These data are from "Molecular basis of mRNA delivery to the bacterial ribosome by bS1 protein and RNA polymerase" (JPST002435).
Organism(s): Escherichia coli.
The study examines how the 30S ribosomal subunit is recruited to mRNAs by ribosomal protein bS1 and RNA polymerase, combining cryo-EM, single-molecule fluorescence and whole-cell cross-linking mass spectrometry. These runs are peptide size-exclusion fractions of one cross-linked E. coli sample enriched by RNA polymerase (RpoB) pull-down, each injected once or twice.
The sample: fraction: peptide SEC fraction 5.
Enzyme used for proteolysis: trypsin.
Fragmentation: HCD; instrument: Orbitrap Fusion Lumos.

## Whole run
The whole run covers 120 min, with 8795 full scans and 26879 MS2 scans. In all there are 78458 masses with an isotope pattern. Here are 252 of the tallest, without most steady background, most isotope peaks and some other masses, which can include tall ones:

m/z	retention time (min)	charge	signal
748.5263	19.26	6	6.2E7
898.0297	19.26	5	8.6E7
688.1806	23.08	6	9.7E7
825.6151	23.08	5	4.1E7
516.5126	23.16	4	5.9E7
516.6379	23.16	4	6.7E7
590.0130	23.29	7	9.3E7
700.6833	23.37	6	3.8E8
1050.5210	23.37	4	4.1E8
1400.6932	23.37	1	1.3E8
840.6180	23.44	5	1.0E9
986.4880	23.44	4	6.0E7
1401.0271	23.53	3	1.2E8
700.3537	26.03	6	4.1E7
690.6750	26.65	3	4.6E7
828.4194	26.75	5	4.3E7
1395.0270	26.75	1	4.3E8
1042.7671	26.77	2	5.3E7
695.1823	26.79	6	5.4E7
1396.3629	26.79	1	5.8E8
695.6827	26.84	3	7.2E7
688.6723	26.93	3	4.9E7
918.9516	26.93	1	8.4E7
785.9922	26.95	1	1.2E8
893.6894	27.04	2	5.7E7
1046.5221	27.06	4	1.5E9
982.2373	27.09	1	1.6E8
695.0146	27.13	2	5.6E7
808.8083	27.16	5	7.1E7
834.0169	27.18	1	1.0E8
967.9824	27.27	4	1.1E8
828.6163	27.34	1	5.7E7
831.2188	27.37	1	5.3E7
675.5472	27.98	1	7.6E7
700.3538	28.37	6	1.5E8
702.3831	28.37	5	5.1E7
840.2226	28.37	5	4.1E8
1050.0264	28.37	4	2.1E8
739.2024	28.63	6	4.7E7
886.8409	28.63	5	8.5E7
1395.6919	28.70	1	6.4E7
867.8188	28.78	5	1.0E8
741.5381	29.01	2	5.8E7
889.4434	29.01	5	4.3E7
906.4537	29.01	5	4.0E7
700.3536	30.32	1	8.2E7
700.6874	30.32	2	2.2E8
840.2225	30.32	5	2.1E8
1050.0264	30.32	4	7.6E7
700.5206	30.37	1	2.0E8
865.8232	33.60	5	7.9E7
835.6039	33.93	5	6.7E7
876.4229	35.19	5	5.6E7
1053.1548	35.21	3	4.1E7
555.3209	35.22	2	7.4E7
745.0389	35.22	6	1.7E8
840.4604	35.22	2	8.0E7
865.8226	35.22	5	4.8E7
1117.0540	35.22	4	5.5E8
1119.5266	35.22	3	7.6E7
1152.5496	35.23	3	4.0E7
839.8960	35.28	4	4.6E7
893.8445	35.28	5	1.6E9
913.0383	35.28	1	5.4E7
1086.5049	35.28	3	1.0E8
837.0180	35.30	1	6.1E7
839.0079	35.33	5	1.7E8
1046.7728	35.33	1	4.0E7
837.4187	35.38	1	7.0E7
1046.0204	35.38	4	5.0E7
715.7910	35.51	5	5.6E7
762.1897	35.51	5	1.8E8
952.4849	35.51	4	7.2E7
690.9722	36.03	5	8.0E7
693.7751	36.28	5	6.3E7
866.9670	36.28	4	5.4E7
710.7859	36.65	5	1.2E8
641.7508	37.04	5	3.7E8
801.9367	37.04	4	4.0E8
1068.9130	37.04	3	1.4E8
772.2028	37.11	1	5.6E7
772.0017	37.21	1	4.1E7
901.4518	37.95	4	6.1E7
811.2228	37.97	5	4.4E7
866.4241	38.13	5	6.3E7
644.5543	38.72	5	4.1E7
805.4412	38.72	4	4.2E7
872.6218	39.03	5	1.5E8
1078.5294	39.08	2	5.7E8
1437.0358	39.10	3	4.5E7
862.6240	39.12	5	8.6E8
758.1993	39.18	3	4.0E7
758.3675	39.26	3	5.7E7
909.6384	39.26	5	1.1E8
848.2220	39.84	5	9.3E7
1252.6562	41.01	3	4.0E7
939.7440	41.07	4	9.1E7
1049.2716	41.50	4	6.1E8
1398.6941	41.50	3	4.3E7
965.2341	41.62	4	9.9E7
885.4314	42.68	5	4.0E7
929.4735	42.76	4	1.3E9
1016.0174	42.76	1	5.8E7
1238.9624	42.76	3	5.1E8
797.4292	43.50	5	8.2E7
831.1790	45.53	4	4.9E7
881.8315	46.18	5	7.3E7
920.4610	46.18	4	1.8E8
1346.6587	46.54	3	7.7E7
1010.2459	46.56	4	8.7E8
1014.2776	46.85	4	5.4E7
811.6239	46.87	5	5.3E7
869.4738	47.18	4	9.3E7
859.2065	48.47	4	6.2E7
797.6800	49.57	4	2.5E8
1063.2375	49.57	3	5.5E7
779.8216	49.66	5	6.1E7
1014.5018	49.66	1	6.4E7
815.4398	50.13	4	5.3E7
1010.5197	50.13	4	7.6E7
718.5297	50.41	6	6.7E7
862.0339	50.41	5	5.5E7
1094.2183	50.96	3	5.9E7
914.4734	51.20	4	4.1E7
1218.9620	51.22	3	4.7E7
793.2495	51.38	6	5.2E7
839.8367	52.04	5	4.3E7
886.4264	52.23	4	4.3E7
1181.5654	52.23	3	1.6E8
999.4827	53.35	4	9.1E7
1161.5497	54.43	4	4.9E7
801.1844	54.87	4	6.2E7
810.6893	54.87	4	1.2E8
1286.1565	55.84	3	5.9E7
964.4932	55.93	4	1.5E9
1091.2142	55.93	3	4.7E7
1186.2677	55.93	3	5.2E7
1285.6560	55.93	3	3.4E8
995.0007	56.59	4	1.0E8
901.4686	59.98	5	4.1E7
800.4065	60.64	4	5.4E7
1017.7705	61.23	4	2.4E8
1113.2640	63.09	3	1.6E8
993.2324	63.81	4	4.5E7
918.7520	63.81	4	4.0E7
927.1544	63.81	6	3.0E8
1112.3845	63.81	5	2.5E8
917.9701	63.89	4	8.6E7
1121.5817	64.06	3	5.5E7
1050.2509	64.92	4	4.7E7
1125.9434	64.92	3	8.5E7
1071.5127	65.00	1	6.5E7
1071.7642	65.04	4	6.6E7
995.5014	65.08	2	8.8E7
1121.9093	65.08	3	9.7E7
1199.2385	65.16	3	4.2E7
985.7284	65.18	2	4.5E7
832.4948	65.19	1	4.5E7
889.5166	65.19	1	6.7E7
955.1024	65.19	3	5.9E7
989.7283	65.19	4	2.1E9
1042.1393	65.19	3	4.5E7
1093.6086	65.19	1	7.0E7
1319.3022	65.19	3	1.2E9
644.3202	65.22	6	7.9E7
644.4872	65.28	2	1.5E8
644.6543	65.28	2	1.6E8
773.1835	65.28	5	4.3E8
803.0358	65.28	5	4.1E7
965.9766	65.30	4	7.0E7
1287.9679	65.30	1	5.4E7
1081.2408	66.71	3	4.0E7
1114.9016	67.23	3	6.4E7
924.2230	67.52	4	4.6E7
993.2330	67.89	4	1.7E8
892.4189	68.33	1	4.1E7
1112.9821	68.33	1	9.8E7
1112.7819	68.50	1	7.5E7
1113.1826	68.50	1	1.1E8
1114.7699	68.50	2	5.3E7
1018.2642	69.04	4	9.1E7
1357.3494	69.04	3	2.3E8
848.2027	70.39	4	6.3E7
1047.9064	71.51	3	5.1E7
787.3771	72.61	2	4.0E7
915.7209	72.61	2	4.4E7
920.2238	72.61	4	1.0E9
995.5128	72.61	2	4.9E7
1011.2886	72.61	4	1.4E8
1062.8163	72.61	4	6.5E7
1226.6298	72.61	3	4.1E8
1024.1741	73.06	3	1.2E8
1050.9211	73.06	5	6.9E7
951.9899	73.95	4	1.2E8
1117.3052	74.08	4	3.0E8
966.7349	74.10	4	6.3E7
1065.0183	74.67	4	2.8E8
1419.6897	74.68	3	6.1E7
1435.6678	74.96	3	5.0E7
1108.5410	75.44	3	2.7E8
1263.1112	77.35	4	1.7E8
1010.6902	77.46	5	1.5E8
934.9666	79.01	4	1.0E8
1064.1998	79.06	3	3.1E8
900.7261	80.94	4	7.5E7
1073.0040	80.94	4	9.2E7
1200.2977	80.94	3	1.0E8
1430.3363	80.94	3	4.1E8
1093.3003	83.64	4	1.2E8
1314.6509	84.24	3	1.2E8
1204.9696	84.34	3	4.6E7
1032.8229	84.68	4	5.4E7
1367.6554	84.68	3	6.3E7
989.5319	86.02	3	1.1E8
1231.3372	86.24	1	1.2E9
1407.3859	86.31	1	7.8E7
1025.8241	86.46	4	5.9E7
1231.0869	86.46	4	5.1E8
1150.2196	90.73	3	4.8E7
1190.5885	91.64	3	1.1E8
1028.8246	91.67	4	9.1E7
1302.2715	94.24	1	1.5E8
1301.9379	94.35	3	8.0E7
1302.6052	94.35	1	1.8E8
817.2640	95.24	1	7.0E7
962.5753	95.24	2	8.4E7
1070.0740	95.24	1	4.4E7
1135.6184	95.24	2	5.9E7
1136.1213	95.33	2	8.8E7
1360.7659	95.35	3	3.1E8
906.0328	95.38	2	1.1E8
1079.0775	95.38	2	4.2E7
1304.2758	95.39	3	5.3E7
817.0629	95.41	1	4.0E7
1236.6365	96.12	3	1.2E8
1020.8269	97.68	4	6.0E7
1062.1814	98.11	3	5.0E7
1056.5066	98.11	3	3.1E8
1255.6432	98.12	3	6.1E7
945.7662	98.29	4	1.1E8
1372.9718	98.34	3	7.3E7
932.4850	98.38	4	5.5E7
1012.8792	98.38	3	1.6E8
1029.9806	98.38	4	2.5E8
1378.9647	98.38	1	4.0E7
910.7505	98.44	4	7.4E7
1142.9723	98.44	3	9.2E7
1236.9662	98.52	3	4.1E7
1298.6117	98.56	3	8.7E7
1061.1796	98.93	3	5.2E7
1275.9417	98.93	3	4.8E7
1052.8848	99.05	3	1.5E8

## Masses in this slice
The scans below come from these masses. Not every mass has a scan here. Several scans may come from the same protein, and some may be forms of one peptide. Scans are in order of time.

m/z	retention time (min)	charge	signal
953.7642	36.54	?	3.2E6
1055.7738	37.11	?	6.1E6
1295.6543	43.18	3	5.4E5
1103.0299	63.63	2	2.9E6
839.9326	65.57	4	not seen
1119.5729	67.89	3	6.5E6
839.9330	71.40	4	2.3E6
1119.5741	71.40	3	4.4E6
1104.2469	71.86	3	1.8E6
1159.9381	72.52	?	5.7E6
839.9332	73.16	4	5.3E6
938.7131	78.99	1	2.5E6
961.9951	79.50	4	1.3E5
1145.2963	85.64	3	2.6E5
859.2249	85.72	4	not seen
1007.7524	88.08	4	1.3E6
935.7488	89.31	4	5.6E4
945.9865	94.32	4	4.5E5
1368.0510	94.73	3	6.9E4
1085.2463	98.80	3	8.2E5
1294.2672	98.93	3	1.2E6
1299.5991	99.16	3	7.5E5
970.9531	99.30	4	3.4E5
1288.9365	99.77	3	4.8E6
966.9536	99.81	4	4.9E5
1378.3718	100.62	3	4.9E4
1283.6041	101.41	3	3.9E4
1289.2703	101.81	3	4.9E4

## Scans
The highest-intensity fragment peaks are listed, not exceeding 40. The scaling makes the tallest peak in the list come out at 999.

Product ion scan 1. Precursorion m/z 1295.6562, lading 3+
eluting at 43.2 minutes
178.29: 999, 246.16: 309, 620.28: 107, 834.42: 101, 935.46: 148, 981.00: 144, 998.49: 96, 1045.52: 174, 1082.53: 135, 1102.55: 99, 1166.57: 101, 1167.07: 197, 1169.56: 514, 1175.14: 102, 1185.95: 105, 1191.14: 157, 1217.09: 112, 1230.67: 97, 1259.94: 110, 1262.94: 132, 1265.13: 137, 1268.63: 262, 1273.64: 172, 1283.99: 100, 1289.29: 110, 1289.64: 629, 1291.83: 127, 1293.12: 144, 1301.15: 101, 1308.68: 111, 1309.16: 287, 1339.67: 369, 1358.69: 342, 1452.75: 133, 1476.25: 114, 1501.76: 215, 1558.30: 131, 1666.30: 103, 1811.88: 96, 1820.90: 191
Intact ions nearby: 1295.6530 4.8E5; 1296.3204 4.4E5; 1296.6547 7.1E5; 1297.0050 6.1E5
Annotation: 246.16 y2 +AR | 620.28 y5 +C[Carbamidomethyl]VD | 834.42 y7 +TL | 935.46 y8 +T | 1082.53 y9 +F | 1169.56 y10 +S | 1268.63 y11 +V | 1339.67 y12 +A | 1452.75 y13 +L | 998.49 b9 | 981.00 b18²⁺ | 1045.52 b19²⁺ +E | 1102.55 b20²⁺ +N | 1166.57 b21²⁺ +Q | 1217.09 b22²⁺ +T | 1273.64 b23²⁺ +L | 1309.16 b24²⁺ +A | 1358.69 b25²⁺ +V | 1265.13 b23-NH3²⁺ | 1811.88 b33-NH3²⁺ | 1289.64 precursor-H2O³⁺ | 1167.07 b21²⁺ 13C
Top hit: ENSPTLEINHRPLATMGVENQTLAVSFTTLC[Carbamidomethyl]VDAR
P(correct): 0.90
Alternative assignments: none in contention
From: Cell division protein ZapE (zapE, P64613)

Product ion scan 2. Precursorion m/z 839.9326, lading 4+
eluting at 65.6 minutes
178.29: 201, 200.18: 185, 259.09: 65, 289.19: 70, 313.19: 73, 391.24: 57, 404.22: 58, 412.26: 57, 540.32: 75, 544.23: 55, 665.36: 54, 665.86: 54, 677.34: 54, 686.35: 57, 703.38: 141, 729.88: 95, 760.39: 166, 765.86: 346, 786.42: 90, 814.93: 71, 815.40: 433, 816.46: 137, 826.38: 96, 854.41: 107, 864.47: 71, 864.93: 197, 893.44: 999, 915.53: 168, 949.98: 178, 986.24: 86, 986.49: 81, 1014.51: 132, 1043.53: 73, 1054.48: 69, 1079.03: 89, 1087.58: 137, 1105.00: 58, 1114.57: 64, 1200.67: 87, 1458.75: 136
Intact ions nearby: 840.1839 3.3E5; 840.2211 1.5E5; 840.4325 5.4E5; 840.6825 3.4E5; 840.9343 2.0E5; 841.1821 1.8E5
Annotation: none made
Top hit: unknown

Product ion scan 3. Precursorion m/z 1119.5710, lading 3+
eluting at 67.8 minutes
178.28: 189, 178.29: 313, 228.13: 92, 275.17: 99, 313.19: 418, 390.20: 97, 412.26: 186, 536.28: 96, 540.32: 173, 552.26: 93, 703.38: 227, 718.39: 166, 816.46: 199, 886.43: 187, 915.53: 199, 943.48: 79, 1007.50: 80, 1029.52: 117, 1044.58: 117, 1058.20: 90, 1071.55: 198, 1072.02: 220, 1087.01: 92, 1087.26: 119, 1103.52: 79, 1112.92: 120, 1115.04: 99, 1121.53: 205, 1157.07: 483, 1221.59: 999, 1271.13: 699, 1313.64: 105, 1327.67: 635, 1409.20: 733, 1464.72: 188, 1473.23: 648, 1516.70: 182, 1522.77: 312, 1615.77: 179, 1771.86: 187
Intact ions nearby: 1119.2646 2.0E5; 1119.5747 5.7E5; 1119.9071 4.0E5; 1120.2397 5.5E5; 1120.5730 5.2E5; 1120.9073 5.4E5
Annotation: none made
Top hit: unidentified

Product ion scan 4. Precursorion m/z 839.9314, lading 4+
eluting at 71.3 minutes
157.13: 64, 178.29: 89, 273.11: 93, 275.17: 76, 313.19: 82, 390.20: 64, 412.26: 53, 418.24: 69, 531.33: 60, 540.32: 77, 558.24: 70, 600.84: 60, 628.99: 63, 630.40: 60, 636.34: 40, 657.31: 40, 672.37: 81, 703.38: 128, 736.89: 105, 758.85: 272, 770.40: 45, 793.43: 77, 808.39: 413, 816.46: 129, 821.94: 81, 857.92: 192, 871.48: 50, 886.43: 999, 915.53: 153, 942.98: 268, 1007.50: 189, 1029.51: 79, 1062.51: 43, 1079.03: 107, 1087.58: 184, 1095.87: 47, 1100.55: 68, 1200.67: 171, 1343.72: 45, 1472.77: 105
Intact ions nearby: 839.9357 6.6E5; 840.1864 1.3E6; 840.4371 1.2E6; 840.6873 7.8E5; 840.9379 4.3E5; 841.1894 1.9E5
Annotation: 275.17 y3 +AGK | 390.20 y4 +D | 636.34 y6 +FV | 1029.51 y11 | 1100.55 y12 +A | 758.85 y15²⁺ +C[Carbamidomethyl]QQ | 808.39 y16²⁺ +V | 857.92 y17²⁺ +V | 886.43 y18²⁺ +G | 942.98 y19²⁺ +I | 628.99 y19³⁺ | 1007.50 y20²⁺ +E | 1079.03 y21²⁺ +E[Methyl] | 313.19 b3 +IAQ | 412.26 b4 +V | 540.32 b5 +Q | 703.38 b6 +Y | 816.46 b7 +L | 915.53 b8 +V | 1087.58 b10 +DG | 1200.67 b11 +L | 1343.72 b12 +E[Methyl] | 1472.77 b13 +E | 157.13 a2 | 273.11 internal E[Methyl]E
Top hit: IAQVQYLVDGLE[Methyl]EIGVVC[Carbamidomethyl]QQAGGHAAFVDAGK
P(correct): 0.90
Alternative assignments: none in contention
From: Tryptophanase (tnaA, Q8XB34)

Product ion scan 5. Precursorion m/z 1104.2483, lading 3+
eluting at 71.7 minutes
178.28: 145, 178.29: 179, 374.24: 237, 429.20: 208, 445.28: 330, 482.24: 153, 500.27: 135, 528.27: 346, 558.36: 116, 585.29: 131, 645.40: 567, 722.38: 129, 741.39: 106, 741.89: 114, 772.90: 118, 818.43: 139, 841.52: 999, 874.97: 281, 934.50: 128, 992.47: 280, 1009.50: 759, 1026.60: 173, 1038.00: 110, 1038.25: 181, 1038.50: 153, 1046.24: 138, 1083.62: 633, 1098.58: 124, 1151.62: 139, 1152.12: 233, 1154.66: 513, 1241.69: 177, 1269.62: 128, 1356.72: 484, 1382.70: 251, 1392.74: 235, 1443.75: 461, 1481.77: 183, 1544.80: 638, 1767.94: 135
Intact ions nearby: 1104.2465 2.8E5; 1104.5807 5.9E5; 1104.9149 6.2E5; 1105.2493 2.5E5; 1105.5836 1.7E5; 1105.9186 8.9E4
Annotation: 374.24 y3 +NLK | 445.28 y4 +A | 558.36 y5 +L | 645.40 y6 +S | 841.52 y8 +PV | 1026.60 y10 +GQ | 1083.62 y11 +G | 1154.66 y12 +A | 1241.69 y13 +S | 1356.72 y14 +N[Deamidated] | 1443.75 y15 +S | 722.38 y15²⁺ | 1544.80 y16 +T | 772.90 y16²⁺ | 1151.62 y23²⁺ | 429.20 b4 | 528.27 b5 +V | 585.29 b6 +G | 1009.50 b10 | 1269.62 b12 +PY | 1382.70 b13 +I | 1481.77 b14 +V | 992.47 b10-NH3 | 500.27 a5 | 1098.58 precursor-NH3³⁺ | 1152.12 y23²⁺ 13C
Top hit: GIEEVGPNNVPYIVATITSN[Deamidated]SAGGQPVSLANLK
P(correct): 0.99
Alternative assignments: none in contention
From: Tryptophanase (tnaA, Q8XB34)

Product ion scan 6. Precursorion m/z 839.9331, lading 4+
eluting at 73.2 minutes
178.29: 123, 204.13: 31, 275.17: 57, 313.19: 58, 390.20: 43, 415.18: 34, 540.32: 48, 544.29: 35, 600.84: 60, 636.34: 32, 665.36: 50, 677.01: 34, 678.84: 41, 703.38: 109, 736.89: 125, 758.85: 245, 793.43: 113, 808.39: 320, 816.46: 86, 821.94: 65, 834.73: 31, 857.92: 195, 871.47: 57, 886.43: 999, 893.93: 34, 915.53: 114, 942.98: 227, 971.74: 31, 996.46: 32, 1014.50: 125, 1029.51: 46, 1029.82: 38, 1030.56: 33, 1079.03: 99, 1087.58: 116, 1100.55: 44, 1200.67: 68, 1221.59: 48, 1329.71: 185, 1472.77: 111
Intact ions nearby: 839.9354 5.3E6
Same precursor as scan 4, but 2 min later. A modification may sit on another residue here, which would move the fragments between the two sites. Recurring here: that scan's y11, y12, y15²⁺, y16²⁺, y17²⁺, y18²⁺, y19²⁺ and y21²⁺.
Annotation: 204.13 y2 +GK | 275.17 y3 +A | 390.20 y4 +D | 636.34 y6 +FV | 1029.51 y11 | 1100.55 y12 +A | 678.84 y14²⁺ +QQ | 758.85 y15²⁺ +C[Carbamidomethyl] | 808.39 y16²⁺ +V | 857.92 y17²⁺ +V | 886.43 y18²⁺ +G | 942.98 y19²⁺ +I | 1014.50 y20²⁺ +E[Methyl] | 1079.03 y21²⁺ +E | 1221.59 y24²⁺ +DGL | 313.19 b3 +IAQ | 540.32 b5 +VQ | 703.38 b6 +Y | 816.46 b7 +L | 915.53 b8 +V | 1030.56 b9 +D | 1087.58 b10 +G | 1200.67 b11 +L | 1329.71 b12 +E | 1472.77 b13 +E[Methyl] | 415.18 internal DGLE
Top hit: IAQVQYLVDGLEE[Methyl]IGVVC[Carbamidomethyl]QQAGGHAAFVDAGK
P(correct): 0.90
Alternative assignments: none in contention
From: Tryptophanase (tnaA, Q8XB34)

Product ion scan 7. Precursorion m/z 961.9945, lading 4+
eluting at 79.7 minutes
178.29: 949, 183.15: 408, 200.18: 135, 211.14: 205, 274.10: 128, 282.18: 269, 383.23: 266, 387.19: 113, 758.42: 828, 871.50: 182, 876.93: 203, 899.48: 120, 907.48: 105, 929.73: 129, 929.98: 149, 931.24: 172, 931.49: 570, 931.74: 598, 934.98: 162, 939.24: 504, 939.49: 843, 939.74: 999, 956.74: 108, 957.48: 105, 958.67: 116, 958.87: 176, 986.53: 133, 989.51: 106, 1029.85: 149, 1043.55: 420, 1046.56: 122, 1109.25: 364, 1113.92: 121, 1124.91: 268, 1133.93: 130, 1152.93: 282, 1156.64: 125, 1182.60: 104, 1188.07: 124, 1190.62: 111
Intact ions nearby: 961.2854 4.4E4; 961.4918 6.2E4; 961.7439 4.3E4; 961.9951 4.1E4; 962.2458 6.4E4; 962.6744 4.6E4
Annotation: 1190.62 y11 | 876.93 y16²⁺ | 1109.25 y31³⁺ | 1152.93 y32³⁺ +M | 907.48 y34⁴⁺ +GL | 274.10 b3 +TDG | 387.19 b4 +L | 989.51 b19²⁺
Top hit: TDGLMPVIVQHAVSGEVLMLGYMNPEALDKTIESGK picked at isotope +2
P(correct): 0.30
Alternative assignments: TDGLMPVIVQHAVSGEVLMLGYMNPEALDKTLESGK picked at isotope +2 [0.30]; other [0.40]
From: Histidine biosynthesis bifunctional protein HisIE (hisI, P06989), if the peptide is right

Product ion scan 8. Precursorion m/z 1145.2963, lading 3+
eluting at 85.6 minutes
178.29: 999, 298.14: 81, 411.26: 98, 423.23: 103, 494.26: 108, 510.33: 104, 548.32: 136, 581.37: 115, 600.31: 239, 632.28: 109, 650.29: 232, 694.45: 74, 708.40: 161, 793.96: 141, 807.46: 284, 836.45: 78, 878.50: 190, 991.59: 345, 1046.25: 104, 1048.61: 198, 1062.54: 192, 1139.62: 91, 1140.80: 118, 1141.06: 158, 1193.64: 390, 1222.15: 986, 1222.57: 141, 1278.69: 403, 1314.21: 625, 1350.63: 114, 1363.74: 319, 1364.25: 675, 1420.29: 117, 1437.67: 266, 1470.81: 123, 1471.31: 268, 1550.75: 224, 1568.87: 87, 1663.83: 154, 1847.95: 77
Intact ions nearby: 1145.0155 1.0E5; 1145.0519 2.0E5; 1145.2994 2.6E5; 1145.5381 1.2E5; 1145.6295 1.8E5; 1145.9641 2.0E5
Annotation: 548.32 y4 | 836.45 y6 +C[Carbamidomethyl]K | 1062.54 y8 +PE | 1222.57 y9 +C[Carbamidomethyl] | 1350.63 y10 +Q | 1437.67 y11 +S | 1550.75 y12 +L | 1663.83 y13 +L | 1847.95 y15 +AL | 1193.64 y20²⁺ | 1222.15 y21²⁺ +G | 1278.69 y22²⁺ +I | 1314.21 y23²⁺ +A | 1363.74 y24²⁺ +V | 1420.29 y25²⁺ +L | 1470.81 y26²⁺ +T | 1568.87 y28²⁺ +PV | 1046.25 y28³⁺ | 298.14 b3 +APE | 494.26 b5 +PV | 708.40 b7 +TL | 807.46 b8 +V | 878.50 b9 +A | 991.59 b10 +I | 1048.61 b11 +G | 1139.62 precursor-NH3³⁺ | 411.26 internal PVTL | 423.23 internal PEPV | 510.33 internal PVTLV | 581.37 internal PVTLVA | 1364.25 y24²⁺ 13C | 1471.31 y26²⁺ 13C
Top hit: APEPVTLVAIGPLTNIALLLSQC[Carbamidomethyl]PEC[Carbamidomethyl]KPYIR
P(correct): 0.99
Alternative assignments: none in contention
From: Non-specific ribonucleoside hydrolase RihC (rihC, Q8XA41)

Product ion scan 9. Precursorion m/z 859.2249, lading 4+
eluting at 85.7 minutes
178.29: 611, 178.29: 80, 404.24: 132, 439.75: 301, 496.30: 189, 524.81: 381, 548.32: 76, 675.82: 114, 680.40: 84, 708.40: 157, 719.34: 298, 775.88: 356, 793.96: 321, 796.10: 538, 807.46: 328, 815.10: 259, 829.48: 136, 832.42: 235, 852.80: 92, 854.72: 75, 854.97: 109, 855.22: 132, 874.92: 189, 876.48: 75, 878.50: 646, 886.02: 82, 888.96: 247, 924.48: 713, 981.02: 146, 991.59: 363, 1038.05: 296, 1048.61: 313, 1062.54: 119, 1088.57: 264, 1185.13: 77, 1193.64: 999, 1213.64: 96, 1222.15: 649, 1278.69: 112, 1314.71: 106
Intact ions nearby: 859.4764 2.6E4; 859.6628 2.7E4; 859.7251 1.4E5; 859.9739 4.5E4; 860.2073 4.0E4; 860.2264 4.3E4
Same neutral mass as scan 8, at another charge and at about the same time. The peaks in common include scan 8's b9, b10, b11, y4, y8, y20²⁺, y21²⁺ and y22²⁺.
Annotation: 548.32 y4 | 1062.54 y8 | 675.82 y10²⁺ +QC[Carbamidomethyl] | 719.34 y11²⁺ +S | 775.88 y12²⁺ +L | 832.42 y13²⁺ +L | 888.96 y14²⁺ +L | 924.48 y15²⁺ +A | 981.02 y16²⁺ +I | 1038.05 y17²⁺ +N | 1088.57 y18²⁺ +T | 1193.64 y20²⁺ +PL | 796.10 y20³⁺ | 1222.15 y21²⁺ +G | 815.10 y21³⁺ | 1278.69 y22²⁺ +I | 852.80 y22³⁺ | 876.48 y23³⁺ +A | 708.40 b7 | 807.46 b8 +V | 878.50 b9 +A | 991.59 b10 +I | 1048.61 b11 +G | 1185.13 y20-NH3²⁺ | 1213.64 y21-NH3²⁺ | 680.40 a7 | 854.72 precursor-H2O⁴⁺ | 854.97 precursor-NH3⁴⁺ | 855.22 precursor-NH3⁴⁺ 13C
Top hit: APEPVTLVAIGPLTNIALLLSQC[Carbamidomethyl]PEC[Carbamidomethyl]KPYIR
P(correct): 0.65
Alternative assignments: PAEPVTLVAIGPLTNIALLLSQC[Carbamidomethyl]PEC[Carbamidomethyl]KPYIR [0.30]
From: Non-specific ribonucleoside hydrolase RihC (rihC, Q8XA41), if the peptide is right

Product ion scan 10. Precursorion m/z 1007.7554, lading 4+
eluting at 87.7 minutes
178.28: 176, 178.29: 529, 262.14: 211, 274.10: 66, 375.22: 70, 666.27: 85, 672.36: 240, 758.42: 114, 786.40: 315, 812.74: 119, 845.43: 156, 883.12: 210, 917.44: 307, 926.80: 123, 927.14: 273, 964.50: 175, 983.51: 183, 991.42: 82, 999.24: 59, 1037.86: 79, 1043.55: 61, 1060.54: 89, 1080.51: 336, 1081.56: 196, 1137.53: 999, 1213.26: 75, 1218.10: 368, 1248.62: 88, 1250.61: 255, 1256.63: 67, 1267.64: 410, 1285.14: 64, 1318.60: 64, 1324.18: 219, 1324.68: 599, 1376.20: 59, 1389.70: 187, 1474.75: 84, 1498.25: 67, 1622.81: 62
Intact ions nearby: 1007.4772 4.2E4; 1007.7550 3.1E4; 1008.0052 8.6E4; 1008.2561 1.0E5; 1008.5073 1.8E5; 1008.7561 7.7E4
Annotation: 262.14 y2 +DK | 375.22 y3 +L | 672.36 y6 +PEA | 786.40 y7 +N | 917.44 y8 +M | 1080.51 y9 +Y | 1137.53 y10 +G | 1250.61 y11 +L | 1318.60 b11 | 1081.56 b19²⁺ | 1218.10 b22²⁺ +SGE | 1267.64 b23²⁺ +V | 845.43 b23³⁺ | 1324.18 b24²⁺ +L | 883.12 b24³⁺ | 1389.70 b25²⁺ +M | 926.80 b25³⁺ | 964.50 b26³⁺ +L | 1474.75 b27²⁺ +G | 1037.86 b28³⁺ +Y | 274.10 internal TDG | 927.14 b25³⁺ 13C | 1324.68 b24²⁺ 13C
Top hit: ELDWEKTDGLMPVIVQHAVSGEVLMLGYMNPEALDK
P(correct): 0.90
Alternative assignments: none in contention
From: Histidine biosynthesis bifunctional protein HisIE (hisI, P06989)

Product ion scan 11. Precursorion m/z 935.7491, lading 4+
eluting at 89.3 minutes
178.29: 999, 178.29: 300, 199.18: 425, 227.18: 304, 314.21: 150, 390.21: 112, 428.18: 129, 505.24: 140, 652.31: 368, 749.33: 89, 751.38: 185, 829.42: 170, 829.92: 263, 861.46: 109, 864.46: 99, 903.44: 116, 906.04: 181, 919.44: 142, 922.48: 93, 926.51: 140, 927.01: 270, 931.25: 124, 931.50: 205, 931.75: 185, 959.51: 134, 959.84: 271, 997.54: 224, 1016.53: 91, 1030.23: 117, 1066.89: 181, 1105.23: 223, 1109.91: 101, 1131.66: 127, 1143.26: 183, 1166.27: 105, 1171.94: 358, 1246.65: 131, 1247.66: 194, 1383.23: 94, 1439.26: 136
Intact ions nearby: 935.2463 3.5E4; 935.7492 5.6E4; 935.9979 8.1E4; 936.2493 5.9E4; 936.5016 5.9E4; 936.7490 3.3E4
Annotation: 390.21 y3 +NTR | 505.24 y4 +N[Deamidated] | 652.31 y5 +F | 751.38 y6 +V | 864.46 y7 +L | 1246.65 y11 | 1066.89 y30³⁺ | 1105.23 y31³⁺ +D | 1171.94 y33³⁺ +SL | 227.18 b2 +LL | 314.21 b3 +S | 1247.66 b24²⁺ | 959.51 b28³⁺ | 1030.23 b30³⁺ +LV | 199.18 a2 | 931.25 precursor-H2O⁴⁺ | 931.50 precursor-NH3⁴⁺ | 931.75 precursor-NH3⁴⁺ 13C | 959.84 b28³⁺ 13C
Top hit: LLSLDGPTGALTHGTFTDLLDKLNPGDLLVFN[Deamidated]NTR
P(correct): 0.85
Alternative assignments: other [0.15]
From: S-adenosylmethionine:tRNA ribosyltransferase-isomerase (queA, P0A7G0)

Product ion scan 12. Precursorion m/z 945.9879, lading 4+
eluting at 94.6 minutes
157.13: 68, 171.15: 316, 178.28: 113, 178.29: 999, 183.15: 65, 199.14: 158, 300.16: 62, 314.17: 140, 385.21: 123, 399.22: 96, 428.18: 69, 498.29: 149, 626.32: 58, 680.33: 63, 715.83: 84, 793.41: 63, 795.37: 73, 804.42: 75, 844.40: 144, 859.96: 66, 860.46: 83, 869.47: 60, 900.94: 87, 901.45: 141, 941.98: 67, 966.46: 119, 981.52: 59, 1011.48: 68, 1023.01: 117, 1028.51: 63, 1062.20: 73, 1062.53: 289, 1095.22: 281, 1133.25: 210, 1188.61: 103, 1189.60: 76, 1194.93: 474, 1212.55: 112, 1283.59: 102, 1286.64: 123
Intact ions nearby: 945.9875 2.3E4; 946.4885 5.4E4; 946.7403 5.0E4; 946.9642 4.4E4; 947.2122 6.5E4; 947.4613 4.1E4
Annotation: 1212.55 y10 | 1283.59 y11 +A | 715.83 y12²⁺ +F | 844.40 y15²⁺ +VSA | 900.94 y16²⁺ +L | 966.46 y17²⁺ +M | 1023.01 y18²⁺ +I | 1286.64 y23²⁺ | 1028.51 y27³⁺ | 1062.20 y28³⁺ +T | 1095.22 y29³⁺ +V | 1194.93 y32³⁺ +DAL | 199.14 b2 +VV | 314.17 b3 +D | 385.21 b4 +A | 498.29 b5 +L | 859.96 b16-H2O²⁺ | 860.46 b16-NH3²⁺ | 171.15 a2 | 300.16 internal DAL | 399.22 internal VDAL | 901.45 y16²⁺ 13C
Top hit: VVDALVTNFHLPESTLIMLVSAFAGYQHTMNAYK
P(correct): 0.90
Alternative assignments: none in contention
From: S-adenosylmethionine:tRNA ribosyltransferase-isomerase (queA, P0A7G0)

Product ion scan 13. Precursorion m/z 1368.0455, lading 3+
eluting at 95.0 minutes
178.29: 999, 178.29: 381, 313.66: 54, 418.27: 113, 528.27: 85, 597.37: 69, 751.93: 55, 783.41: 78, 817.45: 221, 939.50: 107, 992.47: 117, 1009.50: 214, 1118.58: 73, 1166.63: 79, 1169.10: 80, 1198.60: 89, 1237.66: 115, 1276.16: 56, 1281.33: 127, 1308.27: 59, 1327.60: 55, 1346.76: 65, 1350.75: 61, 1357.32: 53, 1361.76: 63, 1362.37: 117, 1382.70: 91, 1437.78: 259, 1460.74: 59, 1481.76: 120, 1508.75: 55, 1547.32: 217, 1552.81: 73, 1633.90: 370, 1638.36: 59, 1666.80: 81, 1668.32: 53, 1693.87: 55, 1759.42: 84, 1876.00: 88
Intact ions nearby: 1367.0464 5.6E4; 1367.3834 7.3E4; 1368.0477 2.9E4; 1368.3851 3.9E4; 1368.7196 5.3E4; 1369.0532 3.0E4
Annotation: 418.27 y4 | 783.41 y7 +AMY | 939.50 y8 +K[Formyl] | 1166.63 y10 +NL | 1237.66 y11 +A | 1350.75 y12 +L | 1437.78 y13 +S | 1633.90 y15 +PV | 817.45 y15²⁺ | 1876.00 y18 +GGQ | 1547.32 y30²⁺ | 1759.42 y34²⁺ | 528.27 b5 | 1009.50 b10 | 1382.70 b13 +PYI | 1481.76 b14 +V | 1552.81 b15 +A | 992.47 b10-NH3 | 1362.37 precursor-NH3³⁺
Top hit: GIEEVGPNNVPYIVATITSNSAGGQPVSLANLK[Formyl]AMYSIAK
P(correct): 0.35
Alternative assignments: other [0.65]
From: Tryptophanase (tnaA, Q8XB34), if the peptide is right

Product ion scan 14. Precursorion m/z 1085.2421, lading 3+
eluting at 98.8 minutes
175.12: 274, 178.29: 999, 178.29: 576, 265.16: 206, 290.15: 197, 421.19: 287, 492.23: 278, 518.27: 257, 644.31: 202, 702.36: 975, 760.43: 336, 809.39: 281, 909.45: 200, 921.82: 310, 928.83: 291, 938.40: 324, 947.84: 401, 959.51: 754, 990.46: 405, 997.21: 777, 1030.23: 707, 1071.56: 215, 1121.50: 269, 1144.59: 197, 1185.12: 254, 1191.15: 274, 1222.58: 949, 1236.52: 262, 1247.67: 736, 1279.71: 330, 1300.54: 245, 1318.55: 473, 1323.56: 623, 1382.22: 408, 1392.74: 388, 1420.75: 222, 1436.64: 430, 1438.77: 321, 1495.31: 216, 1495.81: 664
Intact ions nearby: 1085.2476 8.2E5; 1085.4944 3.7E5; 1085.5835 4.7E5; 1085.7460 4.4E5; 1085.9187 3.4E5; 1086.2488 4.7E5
Annotation: 265.16 y2 +VF | 760.43 y7 | 1247.67 b24²⁺ | 1382.22 b27²⁺ +PGD | 1438.77 b28²⁺ +L | 1495.31 b29²⁺ +L | 1495.81 b29²⁺ 13C
Top hit: LLSLDGPTGALTHGTFTDLLDKLNPGDLLVF
P(correct): 0.60
Alternative assignments: other [0.40]
From: S-adenosylmethionine:tRNA ribosyltransferase-isomerase (queA, P0A7G0), if the peptide is right

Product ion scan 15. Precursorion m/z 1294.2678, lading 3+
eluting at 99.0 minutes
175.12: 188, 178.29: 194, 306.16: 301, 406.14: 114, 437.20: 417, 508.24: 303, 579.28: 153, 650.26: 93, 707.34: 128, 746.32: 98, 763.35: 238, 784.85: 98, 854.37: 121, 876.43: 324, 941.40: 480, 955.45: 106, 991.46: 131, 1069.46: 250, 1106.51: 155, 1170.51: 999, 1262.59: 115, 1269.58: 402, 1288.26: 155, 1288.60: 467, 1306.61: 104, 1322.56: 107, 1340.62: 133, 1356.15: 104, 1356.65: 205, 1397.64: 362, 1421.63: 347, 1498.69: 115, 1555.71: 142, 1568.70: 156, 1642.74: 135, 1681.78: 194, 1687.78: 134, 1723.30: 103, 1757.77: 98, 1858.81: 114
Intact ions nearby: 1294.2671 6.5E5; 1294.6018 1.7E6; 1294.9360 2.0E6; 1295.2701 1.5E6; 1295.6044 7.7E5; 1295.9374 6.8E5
Annotation: 175.12 y1 +R | 306.16 y2 +M | 437.20 y3 +M | 508.24 y4 +A | 579.28 y5 +A | 707.34 y6 +Q | 854.37 y7 +M[Oxidation] | 941.40 y8 +S | 1069.46 y9 +Q | 1170.51 y10 +T | 1269.58 y11 +V | 1340.62 y12 +A | 1397.64 y13 +G | 1498.69 y14 +T | 1555.71 y15 +G | 1642.74 y16 +S | 1757.77 y17 +D | 1858.81 y18 +T | 406.14 b4 | 650.26 b6 +PF | 763.35 b7 +L | 876.43 b8 +L | 991.46 b9 +D | 1322.56 b12 +SED | 1421.63 b13 +V | 1568.70 b14 +F | 1681.78 b15 +I | 1106.51 y10-CH4SO | 746.32 b7-NH3 | 1288.26 precursor-H2O³⁺ | 1288.60 precursor-NH3³⁺
Top hit: SGM[Oxidation]NPFLLDSEDVFIDLLTDSGTGAVTQSM[Oxidation]QAAMMR
P(correct): 0.99
Alternative assignments: none in contention
From: Tryptophanase (tnaA, Q8XB34)

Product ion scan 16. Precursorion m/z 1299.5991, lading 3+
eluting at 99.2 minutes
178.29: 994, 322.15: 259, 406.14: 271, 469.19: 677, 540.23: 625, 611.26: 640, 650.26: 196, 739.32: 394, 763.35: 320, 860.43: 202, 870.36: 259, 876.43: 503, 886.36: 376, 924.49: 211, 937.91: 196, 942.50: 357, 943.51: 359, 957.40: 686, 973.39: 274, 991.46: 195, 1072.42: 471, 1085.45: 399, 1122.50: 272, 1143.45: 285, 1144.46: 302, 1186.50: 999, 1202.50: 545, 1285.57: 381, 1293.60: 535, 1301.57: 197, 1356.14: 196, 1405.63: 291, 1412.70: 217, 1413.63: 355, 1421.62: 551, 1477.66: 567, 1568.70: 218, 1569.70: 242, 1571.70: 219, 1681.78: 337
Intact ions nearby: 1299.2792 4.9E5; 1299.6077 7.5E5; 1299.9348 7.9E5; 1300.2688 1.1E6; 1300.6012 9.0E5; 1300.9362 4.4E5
Against scan 15, this peptide measures about 15.99 Da heavier. Shared peaks include scan 15's b4, b6, b7, b8, b9, b13, b14 and b15. Moved by the same mass: that scan's y7 to 870.36, y8 to 957.40, y9 to 1085.45, y10 to 1186.50, y11 to 1285.57.
Annotation: 469.19 y3 +MM[Dioxidation]R | 540.23 y4 +A | 611.26 y5 +A | 739.32 y6 +Q | 870.36 y7 +M | 957.40 y8 +S | 1085.45 y9 +Q | 1186.50 y10 +T | 1285.57 y11 +V | 1413.63 y13 +GA | 1571.70 y15 +GT | 937.91 y18²⁺ +TDS | 406.14 b4 | 650.26 b6 +PF | 763.35 b7 +L | 876.43 b8 +L | 991.46 b9 +D | 1421.62 b13 | 1568.70 b14 +F | 1681.78 b15 +I | 1293.60 precursor-H2O³⁺ | 1569.70 b14 13C
Top hit: SGM[Oxidation]NPFLLDSEDVFIDLLTDSGTGAVTQSMQAAMM[Dioxidation]R
P(correct): 0.55
Alternative assignments: SGM[Oxidation]NPFLLDSEDVFIDLLTDSGTGAVTQSMQAAM[Dioxidation]MR [0.35]
From: Tryptophanase (tnaA, Q8XB34)

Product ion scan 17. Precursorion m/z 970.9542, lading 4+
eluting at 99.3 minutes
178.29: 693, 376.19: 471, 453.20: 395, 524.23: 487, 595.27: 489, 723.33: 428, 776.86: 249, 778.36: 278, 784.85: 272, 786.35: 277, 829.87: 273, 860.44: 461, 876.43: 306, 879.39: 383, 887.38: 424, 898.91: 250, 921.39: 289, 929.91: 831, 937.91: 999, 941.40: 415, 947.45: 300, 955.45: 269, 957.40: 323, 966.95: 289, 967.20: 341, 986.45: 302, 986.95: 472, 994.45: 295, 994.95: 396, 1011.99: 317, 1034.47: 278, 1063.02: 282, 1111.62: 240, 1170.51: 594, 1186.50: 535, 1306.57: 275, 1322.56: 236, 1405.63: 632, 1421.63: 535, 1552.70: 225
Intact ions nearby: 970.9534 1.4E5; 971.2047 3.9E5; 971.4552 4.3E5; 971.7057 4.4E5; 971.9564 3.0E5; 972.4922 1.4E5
Annotation: 453.20 y3 +MM[Oxidation]R | 524.23 y4 +A | 595.27 y5 +A | 723.33 y6 +Q | 941.40 y8 +SM | 1170.51 y10 +TQ | 778.36 y15²⁺ | 879.39 y17²⁺ +DS | 929.91 y18²⁺ +T | 986.45 y19²⁺ +L | 876.43 b8 | 1322.56 b12 | 1421.63 b13 +V | 921.39 y18-NH3²⁺ | 1034.47 y20-NH3²⁺ | 376.19 internal FID | 986.95 y19²⁺ 13C
Top hit: SGM[Oxidation]NPFLLDSEDVFIDLLTDSGTGAVTQSMQAAMM[Oxidation]R
P(correct): 0.40
Alternative assignments: SGM[Oxidation]NPFLLDSEDVFIDLLTDSGTGAVTQSMQAAM[Oxidation]MR [0.25]; SGMNPFLLDSEDVFIDLLTDSGTGAVTQSM[Oxidation]QAAMM[Oxidation]R [0.15]; SGMNPFLLDSEDVFIDLLTDSGTGAVTQSM[Oxidation]QAAM[Oxidation]MR [0.10]
From: Tryptophanase (tnaA, Q8XB34)

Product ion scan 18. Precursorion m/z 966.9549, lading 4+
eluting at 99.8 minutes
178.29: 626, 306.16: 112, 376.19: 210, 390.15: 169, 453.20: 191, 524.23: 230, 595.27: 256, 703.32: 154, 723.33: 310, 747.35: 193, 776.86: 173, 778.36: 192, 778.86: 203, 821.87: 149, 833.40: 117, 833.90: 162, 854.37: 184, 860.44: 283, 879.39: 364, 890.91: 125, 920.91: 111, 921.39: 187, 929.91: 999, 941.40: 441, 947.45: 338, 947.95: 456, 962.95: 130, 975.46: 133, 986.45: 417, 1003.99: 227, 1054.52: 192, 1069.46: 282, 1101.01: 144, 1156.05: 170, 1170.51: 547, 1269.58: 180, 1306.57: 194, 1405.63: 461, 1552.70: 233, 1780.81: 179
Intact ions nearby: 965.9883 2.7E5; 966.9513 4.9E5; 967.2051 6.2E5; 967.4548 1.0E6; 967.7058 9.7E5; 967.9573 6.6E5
Relative to scan 15, this peptide measures about 15.99 Da lighter. Shared peaks include that scan's y2, y7, y8, y9, y10 and y11. Shifted by that mass: that scan's b4 to 390.15, b7 to 747.35, b8 to 860.44, b9 to 975.46, b12 to 1306.57.
Annotation: 306.16 y2 +MR | 453.20 y3 +M[Oxidation] | 524.23 y4 +A | 595.27 y5 +A | 723.33 y6 +Q | 854.37 y7 +M | 941.40 y8 +S | 1069.46 y9 +Q | 1170.51 y10 +T | 1269.58 y11 +V | 778.36 y15²⁺ | 821.87 y16²⁺ +S | 879.39 y17²⁺ +D | 929.91 y18²⁺ +T | 986.45 y19²⁺ +L | 390.15 b4 | 747.35 b7 +PFL | 860.44 b8 +L | 975.46 b9 +D | 1306.57 b12 +SED | 1405.63 b13 +V | 1552.70 b14 +F | 1780.81 b16 +ID | 920.91 y18-H2O²⁺ | 921.39 y18-NH3²⁺ | 376.19 internal FID | 778.86 y15²⁺ 13C
Top hit: SGMNPFLLDSEDVFIDLLTDSGTGAVTQSMQAAM[Oxidation]MR
P(correct): 0.90
Alternative assignments: SGMNPFLLDSEDVFIDLLTDSGTGAVTQSMQAAMM[Oxidation]R [0.05]
From: Tryptophanase (tnaA, Q8XB34)

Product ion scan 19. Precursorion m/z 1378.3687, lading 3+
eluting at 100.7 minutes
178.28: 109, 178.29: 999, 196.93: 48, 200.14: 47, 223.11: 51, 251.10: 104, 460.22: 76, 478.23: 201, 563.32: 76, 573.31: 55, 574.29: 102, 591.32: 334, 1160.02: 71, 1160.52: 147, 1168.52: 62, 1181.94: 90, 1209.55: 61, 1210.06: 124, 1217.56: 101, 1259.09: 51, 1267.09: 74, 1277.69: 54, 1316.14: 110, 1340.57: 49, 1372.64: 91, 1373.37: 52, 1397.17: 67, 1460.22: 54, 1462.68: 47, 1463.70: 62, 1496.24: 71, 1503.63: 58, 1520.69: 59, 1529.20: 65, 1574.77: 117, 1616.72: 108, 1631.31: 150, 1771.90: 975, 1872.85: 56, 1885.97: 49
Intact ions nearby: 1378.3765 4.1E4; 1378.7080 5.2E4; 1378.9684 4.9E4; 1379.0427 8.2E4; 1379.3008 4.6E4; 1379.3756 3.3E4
Annotation: 1460.22 y27²⁺ | 1574.77 y30²⁺ +SAA | 1631.31 y31²⁺ +I | 1771.90 y34²⁺ +PAI | 251.10 b2 +SY | 478.23 b4 +LN | 591.32 b5 +I | 1160.52 y10-NH3 | 460.22 b4-H2O | 573.31 b5-H2O | 574.29 b5-NH3 | 223.11 a2 | 563.32 a5
Top hit: SYLNIPAIISAAEITGAVAIHPGYGFLSENANFAEQVER
P(correct): 0.60
Alternative assignments: other [0.40]
From: Biotin carboxylase (accC, P24182), if the peptide is right

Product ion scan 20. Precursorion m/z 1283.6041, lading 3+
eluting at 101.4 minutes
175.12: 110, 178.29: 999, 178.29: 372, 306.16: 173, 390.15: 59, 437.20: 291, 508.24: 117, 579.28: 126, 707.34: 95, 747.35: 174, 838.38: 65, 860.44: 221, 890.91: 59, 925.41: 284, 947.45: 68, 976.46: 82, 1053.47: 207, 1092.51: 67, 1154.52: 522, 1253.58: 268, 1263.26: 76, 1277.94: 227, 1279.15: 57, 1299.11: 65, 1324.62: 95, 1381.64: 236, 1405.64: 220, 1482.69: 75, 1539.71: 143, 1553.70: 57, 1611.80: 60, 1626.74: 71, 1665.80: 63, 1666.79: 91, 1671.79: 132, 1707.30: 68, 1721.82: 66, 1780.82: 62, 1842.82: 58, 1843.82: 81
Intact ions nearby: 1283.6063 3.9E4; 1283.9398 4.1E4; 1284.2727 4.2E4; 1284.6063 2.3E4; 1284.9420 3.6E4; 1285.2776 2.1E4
Relative to scan 18, the neutral mass is about 16.00 Da lighter. Recurring here: scan 18's b4, b7, b8, b13, b16 and y2. Moved by the same mass: scan 18's y3 to 437.20, y4 to 508.24, y5 to 579.28, y6 to 707.34, y7 to 838.38.
Annotation: 175.12 y1 +R | 306.16 y2 +M | 437.20 y3 +M | 508.24 y4 +A | 579.28 y5 +A | 707.34 y6 +Q | 838.38 y7 +M | 925.41 y8 +S | 1053.47 y9 +Q | 1154.52 y10 +T | 1253.58 y11 +V | 1324.62 y12 +A | 1381.64 y13 +G | 1482.69 y14 +T | 1539.71 y15 +G | 1626.74 y16 +S | 1842.82 y18 +TD | 1092.51 y21²⁺ +DLL | 390.15 b4 | 747.35 b7 +PFL | 860.44 b8 +L | 1405.64 b13 | 1665.80 b15 +FI | 1780.82 b16 +D | 1721.82 y32-NH3²⁺ | 1277.94 precursor-NH3³⁺ | 1666.79 b15 13C | 1843.82 y18 13C
Top hit: SGMNPFLLDSEDVFIDLLTDSGTGAVTQSMQAAMMR
P(correct): 0.99
Alternative assignments: none in contention
From: Tryptophanase (tnaA, Q8XB34)

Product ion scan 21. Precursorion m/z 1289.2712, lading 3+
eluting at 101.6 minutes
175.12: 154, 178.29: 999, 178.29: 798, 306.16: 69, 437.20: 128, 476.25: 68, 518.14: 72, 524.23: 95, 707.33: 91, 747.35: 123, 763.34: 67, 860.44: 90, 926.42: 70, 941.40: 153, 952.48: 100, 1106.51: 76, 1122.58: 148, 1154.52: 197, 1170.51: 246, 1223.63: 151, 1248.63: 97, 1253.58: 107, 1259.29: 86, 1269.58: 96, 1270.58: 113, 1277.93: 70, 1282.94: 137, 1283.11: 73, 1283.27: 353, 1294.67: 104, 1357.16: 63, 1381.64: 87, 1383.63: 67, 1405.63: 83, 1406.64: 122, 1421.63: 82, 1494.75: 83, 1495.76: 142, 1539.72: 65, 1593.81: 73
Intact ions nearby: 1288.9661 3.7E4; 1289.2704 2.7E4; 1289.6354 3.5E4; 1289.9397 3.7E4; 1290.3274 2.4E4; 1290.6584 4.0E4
Annotation: 175.12 y1 +R | 306.16 y2 +M | 437.20 y3 +M | 707.33 y6 +QAA | 941.40 y8 +SM[Oxidation] | 1170.51 y10 +TQ | 1269.58 y11 +V | 747.35 b7 | 860.44 b8 +L | 1405.63 b13 | 1106.51 y10-CH4SO | 1282.94 precursor-H2O³⁺ | 1283.27 precursor-NH3³⁺ | 1270.58 y11 13C | 1406.64 b13 13C
Top hit: SGMNPFLLDSEDVFIDLLTDSGTGAVTQSM[Oxidation]QAAMMR picked at isotope +1
P(correct): 0.90
Alternative assignments: none in contention
From: Tryptophanase (tnaA, Q8XB34)

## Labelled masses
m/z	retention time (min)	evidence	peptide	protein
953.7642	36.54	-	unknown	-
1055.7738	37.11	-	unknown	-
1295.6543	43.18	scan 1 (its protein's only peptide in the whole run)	ENSPTLEINHRPLATMGVENQTLAVSFTTLC[Carbamidomethyl]VDAR	zapE (rests on one peptide)
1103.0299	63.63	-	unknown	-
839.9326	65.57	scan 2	unknown	-
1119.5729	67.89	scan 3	unknown	-
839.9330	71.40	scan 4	IAQVQYLVDGLE[Methyl]EIGVVC[Carbamidomethyl]QQAGGHAAFVDAGK	tnaA
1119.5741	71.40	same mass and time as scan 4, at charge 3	IAQVQYLVDGLE[Methyl]EIGVVC[Carbamidomethyl]QQAGGHAAFVDAGK	tnaA
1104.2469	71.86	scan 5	GIEEVGPNNVPYIVATITSN[Deamidated]SAGGQPVSLANLK	tnaA
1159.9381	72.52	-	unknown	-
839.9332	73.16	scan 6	IAQVQYLVDGLEE[Methyl]IGVVC[Carbamidomethyl]QQAGGHAAFVDAGK	tnaA
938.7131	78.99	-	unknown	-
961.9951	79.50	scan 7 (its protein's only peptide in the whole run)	TDGLMPVIVQHAVSGEVLMLGYMNPEALDKTIESGK picked at isotope +2 (only a guess)	hisI, if the peptide is right (rests on one peptide)
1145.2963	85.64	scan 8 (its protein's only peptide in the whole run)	APEPVTLVAIGPLTNIALLLSQC[Carbamidomethyl]PEC[Carbamidomethyl]KPYIR	rihC (rests on one peptide)
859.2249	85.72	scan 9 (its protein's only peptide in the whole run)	APEPVTLVAIGPLTNIALLLSQC[Carbamidomethyl]PEC[Carbamidomethyl]KPYIR (uncertain)	rihC, if the peptide is right (rests on one peptide)
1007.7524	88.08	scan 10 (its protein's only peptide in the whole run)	ELDWEKTDGLMPVIVQHAVSGEVLMLGYMNPEALDK	hisI (rests on one peptide)
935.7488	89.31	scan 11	LLSLDGPTGALTHGTFTDLLDKLNPGDLLVFN[Deamidated]NTR	queA
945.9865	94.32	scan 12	VVDALVTNFHLPESTLIMLVSAFAGYQHTMNAYK	queA
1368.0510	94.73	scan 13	GIEEVGPNNVPYIVATITSNSAGGQPVSLANLK[Formyl]AMYSIAK (only a guess)	tnaA, if the peptide is right
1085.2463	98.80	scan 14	LLSLDGPTGALTHGTFTDLLDKLNPGDLLVF (uncertain)	queA, if the peptide is right
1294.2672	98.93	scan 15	SGM[Oxidation]NPFLLDSEDVFIDLLTDSGTGAVTQSM[Oxidation]QAAMMR	tnaA
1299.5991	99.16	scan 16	SGM[Oxidation]NPFLLDSEDVFIDLLTDSGTGAVTQSMQAAMM[Dioxidation]R (site uncertain)	tnaA
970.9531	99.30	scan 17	SGM[Oxidation]NPFLLDSEDVFIDLLTDSGTGAVTQSMQAAMM[Oxidation]R (site uncertain)	tnaA
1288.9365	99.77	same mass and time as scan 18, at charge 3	SGMNPFLLDSEDVFIDLLTDSGTGAVTQSMQAAM[Oxidation]MR (site uncertain)	tnaA
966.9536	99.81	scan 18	SGMNPFLLDSEDVFIDLLTDSGTGAVTQSMQAAM[Oxidation]MR (site uncertain)	tnaA
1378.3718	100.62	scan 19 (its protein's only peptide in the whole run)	SYLNIPAIISAAEITGAVAIHPGYGFLSENANFAEQVER (uncertain)	accC, if the peptide is right (rests on one peptide)
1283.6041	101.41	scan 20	SGMNPFLLDSEDVFIDLLTDSGTGAVTQSMQAAMMR	tnaA
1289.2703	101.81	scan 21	SGMNPFLLDSEDVFIDLLTDSGTGAVTQSM[Oxidation]QAAMMR picked at isotope +1	tnaA

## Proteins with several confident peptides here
- Scans 4, 5, 6, 15, 16, 17, 18, 20 and 21: 3 peptides of Tryptophanase (tnaA, Q8XB34). These scans cover residues 34-69, 179-211 and 335-366 of its 471 residues. Scan 13 may belong here too.
- Scans 11 and 12: 2 peptides of S-adenosylmethionine:tRNA ribosyltransferase-isomerase (queA, P0A7G0). These scans cover residues 28-62 and 292-325 of its 356 residues. Scan 14 may belong here too.